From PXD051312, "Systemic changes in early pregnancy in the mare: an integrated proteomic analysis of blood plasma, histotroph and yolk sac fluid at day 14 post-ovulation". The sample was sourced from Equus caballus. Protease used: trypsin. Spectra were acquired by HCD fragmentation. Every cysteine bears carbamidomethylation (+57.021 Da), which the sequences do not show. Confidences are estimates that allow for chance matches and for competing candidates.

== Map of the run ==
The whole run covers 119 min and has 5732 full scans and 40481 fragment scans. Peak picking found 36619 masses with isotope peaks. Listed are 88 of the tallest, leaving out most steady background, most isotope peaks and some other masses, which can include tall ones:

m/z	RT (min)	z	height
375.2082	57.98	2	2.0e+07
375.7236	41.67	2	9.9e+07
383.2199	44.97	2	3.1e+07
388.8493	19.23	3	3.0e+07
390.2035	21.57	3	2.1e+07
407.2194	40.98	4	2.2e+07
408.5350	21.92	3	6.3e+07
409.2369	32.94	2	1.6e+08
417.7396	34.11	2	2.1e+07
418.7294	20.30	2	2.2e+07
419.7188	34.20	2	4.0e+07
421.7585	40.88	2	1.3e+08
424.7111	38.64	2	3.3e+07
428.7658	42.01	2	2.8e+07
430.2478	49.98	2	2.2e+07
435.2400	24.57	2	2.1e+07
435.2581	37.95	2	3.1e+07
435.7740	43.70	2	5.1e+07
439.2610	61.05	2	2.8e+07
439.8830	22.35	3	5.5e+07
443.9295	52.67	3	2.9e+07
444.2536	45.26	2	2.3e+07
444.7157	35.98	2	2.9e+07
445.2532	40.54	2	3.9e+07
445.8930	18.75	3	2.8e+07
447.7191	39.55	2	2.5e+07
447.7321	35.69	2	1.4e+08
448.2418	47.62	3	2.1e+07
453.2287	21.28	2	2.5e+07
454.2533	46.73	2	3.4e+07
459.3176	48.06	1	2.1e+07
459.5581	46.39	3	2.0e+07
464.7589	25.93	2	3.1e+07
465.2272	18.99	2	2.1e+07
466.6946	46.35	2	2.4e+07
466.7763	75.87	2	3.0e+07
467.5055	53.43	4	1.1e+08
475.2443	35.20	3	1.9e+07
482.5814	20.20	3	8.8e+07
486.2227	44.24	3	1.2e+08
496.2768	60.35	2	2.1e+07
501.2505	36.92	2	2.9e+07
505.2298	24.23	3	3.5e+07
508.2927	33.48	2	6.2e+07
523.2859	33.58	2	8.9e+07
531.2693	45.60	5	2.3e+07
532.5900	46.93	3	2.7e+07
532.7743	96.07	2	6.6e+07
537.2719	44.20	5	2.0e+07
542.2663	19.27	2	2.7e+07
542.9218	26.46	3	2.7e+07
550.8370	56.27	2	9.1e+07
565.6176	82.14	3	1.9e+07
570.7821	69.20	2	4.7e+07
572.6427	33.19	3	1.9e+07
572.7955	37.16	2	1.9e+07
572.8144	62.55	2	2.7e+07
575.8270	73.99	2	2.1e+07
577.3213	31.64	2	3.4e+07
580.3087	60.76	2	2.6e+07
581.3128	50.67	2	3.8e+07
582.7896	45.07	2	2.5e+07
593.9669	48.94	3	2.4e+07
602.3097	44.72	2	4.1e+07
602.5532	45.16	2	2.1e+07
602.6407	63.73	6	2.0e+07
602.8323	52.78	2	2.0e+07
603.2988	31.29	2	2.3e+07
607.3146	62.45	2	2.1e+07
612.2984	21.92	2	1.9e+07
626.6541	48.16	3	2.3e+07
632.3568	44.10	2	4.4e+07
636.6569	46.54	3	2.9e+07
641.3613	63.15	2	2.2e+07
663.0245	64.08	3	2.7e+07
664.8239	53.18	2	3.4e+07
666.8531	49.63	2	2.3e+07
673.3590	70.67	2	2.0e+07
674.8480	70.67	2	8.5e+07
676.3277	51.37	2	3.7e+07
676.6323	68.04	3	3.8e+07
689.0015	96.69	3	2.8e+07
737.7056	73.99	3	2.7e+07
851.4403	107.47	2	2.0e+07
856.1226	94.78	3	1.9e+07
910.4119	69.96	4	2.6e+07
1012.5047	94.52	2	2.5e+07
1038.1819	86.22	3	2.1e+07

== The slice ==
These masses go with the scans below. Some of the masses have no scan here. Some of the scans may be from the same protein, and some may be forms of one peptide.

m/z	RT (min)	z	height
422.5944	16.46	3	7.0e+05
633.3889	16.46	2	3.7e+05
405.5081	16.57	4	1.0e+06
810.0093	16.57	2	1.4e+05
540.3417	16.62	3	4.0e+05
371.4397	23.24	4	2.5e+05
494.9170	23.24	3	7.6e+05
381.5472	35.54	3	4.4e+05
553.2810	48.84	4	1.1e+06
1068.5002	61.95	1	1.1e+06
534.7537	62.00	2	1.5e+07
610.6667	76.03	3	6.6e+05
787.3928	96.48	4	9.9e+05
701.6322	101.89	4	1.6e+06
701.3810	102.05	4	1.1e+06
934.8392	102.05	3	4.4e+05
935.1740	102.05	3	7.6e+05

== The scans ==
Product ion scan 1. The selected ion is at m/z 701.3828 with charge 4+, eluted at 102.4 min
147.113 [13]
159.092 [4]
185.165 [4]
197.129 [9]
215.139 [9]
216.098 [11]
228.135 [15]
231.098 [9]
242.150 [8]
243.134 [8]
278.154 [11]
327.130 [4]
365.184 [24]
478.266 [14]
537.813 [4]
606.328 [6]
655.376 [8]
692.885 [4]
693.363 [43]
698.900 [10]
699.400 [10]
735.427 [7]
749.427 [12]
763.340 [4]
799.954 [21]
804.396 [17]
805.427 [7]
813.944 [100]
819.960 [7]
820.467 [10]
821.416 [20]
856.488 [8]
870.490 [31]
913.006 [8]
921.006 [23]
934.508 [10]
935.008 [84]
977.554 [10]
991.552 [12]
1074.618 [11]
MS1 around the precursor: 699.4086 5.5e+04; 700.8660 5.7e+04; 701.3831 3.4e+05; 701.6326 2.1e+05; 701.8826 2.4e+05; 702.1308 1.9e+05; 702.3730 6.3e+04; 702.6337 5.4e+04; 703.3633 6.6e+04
Fragment annotation: b14^2 (813.94) | b16^2 (935.01) | y6 (693.36) | b15^2 (870.49) | y3 (365.18) | y7 (821.42) | y7-17 (804.40) | y4 (478.27) | y1 (147.11) | b17^2 (991.55) | b13^2 (749.43) | internal QS (216.10) | y2 (278.15) | y8 (934.51) | internal IT (215.14) | internal IT-18 (197.13) | b2 (231.10) | internal LQ (242.15) | b11-18^2 (655.38) | internal EI (243.13) | b14-17^2 (805.43) | y5 (606.33) | b12^2 (692.89)
Suggested sequence: TEITDLRRTLQGLEIELQSQLSMK
Probability correct: 0.99

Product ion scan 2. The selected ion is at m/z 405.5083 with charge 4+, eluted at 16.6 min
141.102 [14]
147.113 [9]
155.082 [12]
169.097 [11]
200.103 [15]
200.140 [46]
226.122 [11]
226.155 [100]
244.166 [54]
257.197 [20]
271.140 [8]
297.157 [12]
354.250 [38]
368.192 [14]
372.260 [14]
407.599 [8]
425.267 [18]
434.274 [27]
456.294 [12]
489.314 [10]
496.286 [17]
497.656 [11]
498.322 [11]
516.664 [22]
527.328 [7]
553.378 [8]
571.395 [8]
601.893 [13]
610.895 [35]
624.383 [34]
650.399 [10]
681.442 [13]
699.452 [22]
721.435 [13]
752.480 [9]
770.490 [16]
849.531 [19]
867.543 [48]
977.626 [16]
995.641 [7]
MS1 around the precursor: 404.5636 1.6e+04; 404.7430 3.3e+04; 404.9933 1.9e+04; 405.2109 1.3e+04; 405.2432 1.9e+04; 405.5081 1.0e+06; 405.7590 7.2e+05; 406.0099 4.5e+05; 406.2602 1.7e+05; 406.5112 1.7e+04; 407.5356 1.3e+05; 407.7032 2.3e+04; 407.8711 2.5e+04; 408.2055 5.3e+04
Fragment annotation: y2-18 (226.16) | y2 (244.17) | y9 (867.54) | internal AK (200.14) | y3-18 (354.25) | y12^2 (610.90) | b7 (624.38) | y9^2 (434.27) | y7 (699.45) | y16^3 (516.66) | internal KK (257.20) | b9 (849.53) | b9^2 (425.27) | b6 (496.29) | y8 (770.49) | b3 (200.10) | internal PA-28 (141.10) | y3 (372.26) | internal PAGAA (368.19) | internal PAGA (297.16) | internal PA (169.10) | y15^3 (497.66) | y10^2 (498.32) | b8 (752.48) | y1 (147.11) | y12^3 (407.60) | b4 (271.14) | y5 (571.40) | y10 (995.64)
Suggested sequence: AGAAKPKKPAGAAKKPK
Probability correct: 0.99

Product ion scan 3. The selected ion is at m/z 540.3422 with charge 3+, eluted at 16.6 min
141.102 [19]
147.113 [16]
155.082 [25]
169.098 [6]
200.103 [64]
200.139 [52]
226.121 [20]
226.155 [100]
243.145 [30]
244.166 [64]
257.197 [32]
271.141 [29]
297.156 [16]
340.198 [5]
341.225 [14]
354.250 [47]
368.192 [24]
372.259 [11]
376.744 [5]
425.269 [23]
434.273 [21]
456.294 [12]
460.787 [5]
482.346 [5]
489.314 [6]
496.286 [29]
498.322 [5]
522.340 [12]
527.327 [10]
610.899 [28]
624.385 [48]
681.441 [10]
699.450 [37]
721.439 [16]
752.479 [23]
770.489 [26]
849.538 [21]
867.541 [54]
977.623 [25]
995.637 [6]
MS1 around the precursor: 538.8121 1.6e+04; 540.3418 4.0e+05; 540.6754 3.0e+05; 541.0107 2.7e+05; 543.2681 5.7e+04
Same neutral mass as scan 2, in a different charge state and at about the same time. The peaks in common include that scan's y3, y7, y8, y9, y9^2, y10, y10^2 and y12^2.
Fragment annotation: y2-18 (226.16) | b3 (200.10) | y2 (244.17) | y9 (867.54) | internal AK (200.14) | b7 (624.39) | y3-18 (354.25) | y7 (699.45) | internal KK (257.20) | a4 (243.15) | b6 (496.29) | b4 (271.14) | y12^2 (610.90) | y8 (770.49) | internal PAGAA (368.19) | b9^2 (425.27) | b8 (752.48) | y9^2 (434.27) | b9 (849.54) | internal PA-28 (141.10) | internal PAGA (297.16) | y1 (147.11) | internal PKKPA (522.34) | y3 (372.26) | y10 (995.64) | internal PA (169.10) | y10^2 (498.32) | b8^2 (376.74) | b10^2 (460.79) | y4-18 (482.35)
Suggested sequence: AGAAKPKKPAGAAKKPK
Probability correct: 0.99

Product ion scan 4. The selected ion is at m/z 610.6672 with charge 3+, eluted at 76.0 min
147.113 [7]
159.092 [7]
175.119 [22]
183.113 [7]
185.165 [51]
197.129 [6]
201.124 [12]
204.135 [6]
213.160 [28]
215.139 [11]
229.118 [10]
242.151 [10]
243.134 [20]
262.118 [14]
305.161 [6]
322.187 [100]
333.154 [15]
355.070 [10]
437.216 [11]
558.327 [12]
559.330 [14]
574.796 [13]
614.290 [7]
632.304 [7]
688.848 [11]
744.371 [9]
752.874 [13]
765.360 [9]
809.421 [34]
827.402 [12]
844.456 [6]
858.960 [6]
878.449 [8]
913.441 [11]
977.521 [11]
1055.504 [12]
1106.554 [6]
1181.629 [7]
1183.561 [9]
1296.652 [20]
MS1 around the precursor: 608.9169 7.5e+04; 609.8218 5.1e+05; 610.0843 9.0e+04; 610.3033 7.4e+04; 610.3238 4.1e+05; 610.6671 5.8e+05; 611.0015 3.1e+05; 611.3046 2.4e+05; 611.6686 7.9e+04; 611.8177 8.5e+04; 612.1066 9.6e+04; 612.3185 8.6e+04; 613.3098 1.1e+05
Fragment annotation: y2 (322.19) | a2 (185.17) | y14^2 (809.42) | b2 (213.16) | y1 (175.12) | y10^2 (574.80) | y13^2 (752.87) | internal ID-28 (201.12) | y12^2 (688.85) | y3 (437.22) | internal LQ (242.15) | internal ID (229.12) | y13-17^2 (744.37) | y11^2 (632.30) | y15^2 (858.96) | y2-17 (305.16)
Suggested sequence: IVLQIDNARLAADDFR
Probability correct: 0.99

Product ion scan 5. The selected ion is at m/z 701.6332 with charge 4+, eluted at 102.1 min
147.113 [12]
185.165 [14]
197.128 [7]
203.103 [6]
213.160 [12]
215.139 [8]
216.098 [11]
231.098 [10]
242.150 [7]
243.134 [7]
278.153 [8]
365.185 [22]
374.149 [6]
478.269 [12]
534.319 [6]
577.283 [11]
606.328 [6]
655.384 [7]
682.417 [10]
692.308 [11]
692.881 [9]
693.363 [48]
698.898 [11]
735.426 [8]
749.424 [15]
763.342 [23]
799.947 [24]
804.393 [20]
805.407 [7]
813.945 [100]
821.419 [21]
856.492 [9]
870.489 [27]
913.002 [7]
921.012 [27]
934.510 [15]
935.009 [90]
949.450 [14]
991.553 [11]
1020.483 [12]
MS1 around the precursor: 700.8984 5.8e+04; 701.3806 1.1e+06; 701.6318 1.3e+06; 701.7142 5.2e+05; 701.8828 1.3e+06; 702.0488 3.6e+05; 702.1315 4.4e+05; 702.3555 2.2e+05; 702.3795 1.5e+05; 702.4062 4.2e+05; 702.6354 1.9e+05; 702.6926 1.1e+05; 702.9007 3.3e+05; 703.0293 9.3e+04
Fragment annotation: b14^2 (813.95) | b16^2 (935.01) | y6 (693.36) | b15^2 (870.49) | y3 (365.19) | y7 (821.42) | y7-17 (804.39) | b13^2 (749.42) | y8 (934.51) | y1 (147.11) | y4 (478.27) | b17^2 (991.55) | internal QS (216.10) | b2 (231.10) | b12^2 (692.88) | y2 (278.15) | internal IT (215.14) | internal EI (243.13) | internal IT-18 (197.13) | internal LQ (242.15) | a2 (203.10) | y5 (606.33)
Suggested sequence: TEITDLRRTLQGLEIELQSQLSMK picked at isotope +1
Probability correct: 0.99

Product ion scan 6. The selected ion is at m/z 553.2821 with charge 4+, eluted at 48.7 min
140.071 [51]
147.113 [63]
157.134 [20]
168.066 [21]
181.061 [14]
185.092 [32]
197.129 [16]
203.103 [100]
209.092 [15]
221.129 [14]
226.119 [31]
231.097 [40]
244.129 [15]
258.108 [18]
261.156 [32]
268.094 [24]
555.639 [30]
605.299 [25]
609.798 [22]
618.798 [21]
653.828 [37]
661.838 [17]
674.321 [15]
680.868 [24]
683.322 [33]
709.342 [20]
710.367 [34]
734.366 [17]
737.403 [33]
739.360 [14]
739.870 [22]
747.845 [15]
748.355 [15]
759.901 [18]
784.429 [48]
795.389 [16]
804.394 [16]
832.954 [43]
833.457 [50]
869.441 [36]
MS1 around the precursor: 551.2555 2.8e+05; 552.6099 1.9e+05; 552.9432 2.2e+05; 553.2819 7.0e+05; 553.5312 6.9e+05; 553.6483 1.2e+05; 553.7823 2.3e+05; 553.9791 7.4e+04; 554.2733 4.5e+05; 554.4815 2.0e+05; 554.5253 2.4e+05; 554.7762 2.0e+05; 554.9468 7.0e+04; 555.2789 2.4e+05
Fragment annotation: a2 (203.10) | y1 (147.11) | b2 (231.10) | y15^2 (869.44) | y2 (261.16) | b11-18^2 (609.80) | b11^2 (618.80) | y13^2 (734.37) | y2-17 (244.13)
Suggested sequence: TEELNREVAGHTEQLQ[Deamidated]INK
Probability correct: 0.25
Next best: TEELNREVAGHTEQ[Deamidated]LQINK (confidence 0.25); TEELN[Deamidated]REVAGHTEQLQINK (confidence 0.10)

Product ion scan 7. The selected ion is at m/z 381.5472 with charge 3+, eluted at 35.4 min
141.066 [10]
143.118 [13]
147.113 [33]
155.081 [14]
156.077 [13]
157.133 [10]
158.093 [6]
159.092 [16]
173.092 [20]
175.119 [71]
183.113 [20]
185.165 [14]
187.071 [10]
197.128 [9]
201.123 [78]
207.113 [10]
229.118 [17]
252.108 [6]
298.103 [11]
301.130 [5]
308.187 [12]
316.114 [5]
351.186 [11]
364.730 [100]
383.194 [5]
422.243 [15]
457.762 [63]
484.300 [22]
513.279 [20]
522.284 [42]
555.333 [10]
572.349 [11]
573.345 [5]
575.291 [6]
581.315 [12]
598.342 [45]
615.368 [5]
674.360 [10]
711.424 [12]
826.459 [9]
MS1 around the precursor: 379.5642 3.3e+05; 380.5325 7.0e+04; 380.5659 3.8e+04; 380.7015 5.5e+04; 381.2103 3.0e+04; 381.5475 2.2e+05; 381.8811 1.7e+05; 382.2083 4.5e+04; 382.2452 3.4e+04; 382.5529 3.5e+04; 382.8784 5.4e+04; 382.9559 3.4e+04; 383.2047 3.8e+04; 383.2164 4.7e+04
Fragment annotation: y6^2 (364.73) | a2 (201.12) | y1 (175.12) | y8^2 (457.76) | y5-17 (598.34) | y9^2 (522.28) | y4-17 (484.30) | y9-18^2 (513.28) | b2 (229.12) | y7^2 (422.24) | y6-17 (711.42) | y5^2 (308.19) | internal EAD-18 (298.10) | internal AD (187.07) | y7-17 (826.46) | y1-17 (158.09) | internal EAD (316.11) | y5 (615.37)
Suggested sequence: VEADINGLRR
Probability correct: 0.99

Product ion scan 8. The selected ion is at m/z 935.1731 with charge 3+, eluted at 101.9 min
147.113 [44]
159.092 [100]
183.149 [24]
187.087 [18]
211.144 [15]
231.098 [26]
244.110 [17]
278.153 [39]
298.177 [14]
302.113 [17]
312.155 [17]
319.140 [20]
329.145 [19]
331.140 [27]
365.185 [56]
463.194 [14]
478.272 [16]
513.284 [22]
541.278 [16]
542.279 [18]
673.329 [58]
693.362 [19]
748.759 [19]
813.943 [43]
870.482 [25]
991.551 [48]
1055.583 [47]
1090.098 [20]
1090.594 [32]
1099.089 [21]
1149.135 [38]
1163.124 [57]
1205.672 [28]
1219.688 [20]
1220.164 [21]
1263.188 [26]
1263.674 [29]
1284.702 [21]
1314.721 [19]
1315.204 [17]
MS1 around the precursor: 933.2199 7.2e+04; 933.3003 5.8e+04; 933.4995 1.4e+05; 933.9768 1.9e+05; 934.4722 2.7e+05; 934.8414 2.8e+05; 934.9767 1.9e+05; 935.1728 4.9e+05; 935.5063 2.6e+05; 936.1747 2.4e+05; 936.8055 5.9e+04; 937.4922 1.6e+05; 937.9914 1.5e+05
Fragment annotation: b6 (673.33) | b20^2 (1163.12) | y3 (365.19) | b17^2 (991.55) | b18^2 (1055.58) | y1 (147.11) | b14^2 (813.94) | y2 (278.15) | b19-17^2 (1090.59) | b22^2 (1263.19) | b2 (231.10) | b15^2 (870.48) | b19^2 (1099.09) | b19-18^2 (1090.10) | b21^2 (1219.69) | y6 (693.36) | y4 (478.27)
Suggested sequence: TEITDLRRTLQGLEIELQSQLSMK picked at isotope +1
Probability correct: 0.90

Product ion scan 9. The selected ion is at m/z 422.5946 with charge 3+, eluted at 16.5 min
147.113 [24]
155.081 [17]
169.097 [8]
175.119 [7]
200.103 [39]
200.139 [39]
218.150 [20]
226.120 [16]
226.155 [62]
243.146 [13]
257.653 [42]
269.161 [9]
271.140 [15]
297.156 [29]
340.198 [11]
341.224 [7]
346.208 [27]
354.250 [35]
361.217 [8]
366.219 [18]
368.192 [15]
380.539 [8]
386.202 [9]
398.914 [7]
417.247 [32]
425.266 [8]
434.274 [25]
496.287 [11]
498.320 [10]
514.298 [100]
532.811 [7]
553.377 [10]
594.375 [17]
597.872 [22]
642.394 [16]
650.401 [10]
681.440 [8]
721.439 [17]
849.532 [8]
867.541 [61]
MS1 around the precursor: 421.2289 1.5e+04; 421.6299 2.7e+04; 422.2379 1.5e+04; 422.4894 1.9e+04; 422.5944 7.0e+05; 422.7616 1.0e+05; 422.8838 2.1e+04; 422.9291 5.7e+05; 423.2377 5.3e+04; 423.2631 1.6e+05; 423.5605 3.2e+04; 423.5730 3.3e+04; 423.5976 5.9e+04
Relative to scan 2, this peptide measures about 353.24 Da lighter. The peaks in common include that scan's b3, b4, b6, b9, b9^2 and y1. Moved by the same mass, divided by the ion's charge: scan 2's y5 to 218.15 (y2 here), y7 to 346.21 (y4 here), y8 to 417.25 (y5 here), y9 to 514.30 (y6 here), y9^2 to 257.65 (y6^2 here).
Fragment annotation: y6 (514.30) | internal KP (226.16) | y9 (867.54) | y6^2 (257.65) | b3 (200.10) | y2-18 (200.14) | internal KPK (354.25) | y5 (417.25) | internal PAGA (297.16) | y4 (346.21) | y9^2 (434.27) | y1 (147.11) | y13^2 (597.87) | y2 (218.15) | internal PAG (226.12) | y7 (642.39) | b4 (271.14) | internal PAGAA (368.19) | a4 (243.15) | b6 (496.29) | y10^2 (498.32) | internal PA (169.10) | b9 (849.53) | b9^2 (425.27) | y13^3 (398.91)
Suggested sequence: AGAAKPKKPAGAAK
Probability correct: 0.99

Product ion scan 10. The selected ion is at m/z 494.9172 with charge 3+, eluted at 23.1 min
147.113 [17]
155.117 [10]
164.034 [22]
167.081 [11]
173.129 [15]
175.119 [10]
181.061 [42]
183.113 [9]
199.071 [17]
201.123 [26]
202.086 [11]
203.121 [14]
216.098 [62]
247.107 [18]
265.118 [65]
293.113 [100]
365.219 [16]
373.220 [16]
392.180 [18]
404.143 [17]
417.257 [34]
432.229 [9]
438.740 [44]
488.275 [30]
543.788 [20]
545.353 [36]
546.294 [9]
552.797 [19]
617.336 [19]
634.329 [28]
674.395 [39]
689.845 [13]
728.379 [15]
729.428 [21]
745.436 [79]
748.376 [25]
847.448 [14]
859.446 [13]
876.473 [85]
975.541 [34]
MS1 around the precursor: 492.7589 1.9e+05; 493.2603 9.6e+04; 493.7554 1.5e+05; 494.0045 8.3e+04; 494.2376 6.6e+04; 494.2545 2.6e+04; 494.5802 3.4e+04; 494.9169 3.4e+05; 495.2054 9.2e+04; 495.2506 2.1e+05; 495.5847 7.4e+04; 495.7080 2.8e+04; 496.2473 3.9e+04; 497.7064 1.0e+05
Fragment annotation: internal YE (293.11) | y7 (876.47) | y6 (745.44) | internal YE-28 (265.12) | b2 (216.10) | y7^2 (438.74) | y5 (674.40) | y4 (545.35) | y8 (975.54) | y3 (417.26) | y8^2 (488.28) | y10^2 (634.33) | y9-18^2 (543.79) | y9^2 (552.80) | internal YEV (392.18) | y1 (147.11) | b2-17 (199.07) | y6^2 (373.22) | y11-17^2 (689.85) | y7-17 (859.45)
Suggested sequence: SQYEVMAEKNRK
Probability correct: 0.99

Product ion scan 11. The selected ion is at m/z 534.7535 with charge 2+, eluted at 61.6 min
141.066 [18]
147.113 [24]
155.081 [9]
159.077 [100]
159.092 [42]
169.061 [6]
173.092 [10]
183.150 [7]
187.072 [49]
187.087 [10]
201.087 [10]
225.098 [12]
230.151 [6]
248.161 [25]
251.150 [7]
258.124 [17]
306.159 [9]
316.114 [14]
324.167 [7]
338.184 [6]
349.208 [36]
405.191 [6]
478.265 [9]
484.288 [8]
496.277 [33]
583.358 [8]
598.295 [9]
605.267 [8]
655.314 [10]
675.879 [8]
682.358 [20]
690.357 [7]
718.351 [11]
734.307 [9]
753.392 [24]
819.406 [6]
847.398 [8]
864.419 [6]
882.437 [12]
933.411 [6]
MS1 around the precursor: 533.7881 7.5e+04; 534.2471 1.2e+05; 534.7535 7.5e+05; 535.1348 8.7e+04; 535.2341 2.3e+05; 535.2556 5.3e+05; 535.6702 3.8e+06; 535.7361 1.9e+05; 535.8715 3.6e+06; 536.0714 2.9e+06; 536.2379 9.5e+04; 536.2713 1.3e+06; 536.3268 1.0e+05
Fragment annotation: a2 (159.08) | b2 (187.07) | immonium W (159.09) | y3 (349.21) | y4 (496.28) | y2 (248.16) | y6 (753.39) | y1 (147.11) | y5 (682.36) | internal AW (258.12) | b3 (316.11) | y7 (882.44) | internal AE (201.09) | internal AE-28 (173.09) | y4-18 (478.27) | y7-18 (864.42) | b2-18 (169.06) | internal AWF (405.19) | y2-18 (230.15)
Suggested sequence: DAEAWFTTK
Probability correct: 0.99
Another precursor seems to contribute: IFRDGEEAGAYDGPRTADGIVSHLK [z=5] - y4 (484.29) | y5 (583.36) | b6 (718.35) | b7 (847.40)

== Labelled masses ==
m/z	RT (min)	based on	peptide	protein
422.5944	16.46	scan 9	AGAAKPKKPAGAAK	a variant or close relative of H1-2
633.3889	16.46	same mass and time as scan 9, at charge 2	AGAAKPKKPAGAAK	a variant or close relative of H1-2
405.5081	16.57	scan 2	AGAAKPKKPAGAAKKPK	a variant or close relative of H1-2
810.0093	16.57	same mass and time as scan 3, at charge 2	AGAAKPKKPAGAAKKPK	a variant or close relative of H1-2
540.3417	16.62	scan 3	AGAAKPKKPAGAAKKPK	a variant or close relative of H1-2
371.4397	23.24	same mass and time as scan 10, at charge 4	SQYEVMAEKNRK	Keratin, type I cytoskeletal 19 (A0A3Q2L5E0) (or a close relative)
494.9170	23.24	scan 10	SQYEVMAEKNRK	Keratin, type I cytoskeletal 19 (A0A3Q2L5E0) (or a close relative)
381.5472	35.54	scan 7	VEADINGLRR	Keratin, type I cytoskeletal 19 (A0A3Q2L5E0) (or a close relative)
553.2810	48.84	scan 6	TEELNREVAGHTEQLQ[Deamidated]INK (only a guess)	Keratin, type I cytoskeletal 19 (A0A3Q2L5E0) (or a close relative), if the peptide is right
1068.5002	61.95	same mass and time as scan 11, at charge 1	DAEAWFTTK	Keratin, type I cytoskeletal 19 (A0A3Q2L5E0) (or a close relative)
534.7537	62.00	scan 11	DAEAWFTTK	Keratin, type I cytoskeletal 19 (A0A3Q2L5E0) (or a close relative)
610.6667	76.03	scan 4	IVLQIDNARLAADDFR	Keratin, type I cytoskeletal 19 (A0A3Q2L5E0) (or a close relative)
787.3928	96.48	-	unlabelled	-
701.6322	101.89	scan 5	TEITDLRRTLQGLEIELQSQLSMK picked at isotope +1	Keratin, type I cytoskeletal 19 (A0A3Q2L5E0) (or a close relative)
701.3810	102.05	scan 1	TEITDLRRTLQGLEIELQSQLSMK	Keratin, type I cytoskeletal 19 (A0A3Q2L5E0) (or a close relative)
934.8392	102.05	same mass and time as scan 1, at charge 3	TEITDLRRTLQGLEIELQSQLSMK	Keratin, type I cytoskeletal 19 (A0A3Q2L5E0) (or a close relative)
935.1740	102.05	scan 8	TEITDLRRTLQGLEIELQSQLSMK picked at isotope +1	Keratin, type I cytoskeletal 19 (A0A3Q2L5E0) (or a close relative)

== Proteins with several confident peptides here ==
- Scans 1, 4, 5, 7, 8, 10 and 11: 5 peptides of Keratin, type I cytoskeletal 19 (A0A3Q2L5E0). These scans cover residues 151-166, 179-188, 254-274 and 294-317 of its 400 residues. Scan 6 may belong here too.
- Scans 2, 3 and 9: 2 peptides of H1.2 linker histone, cluster member (H1-2, A0A9L0RHQ8) or of its close relatives.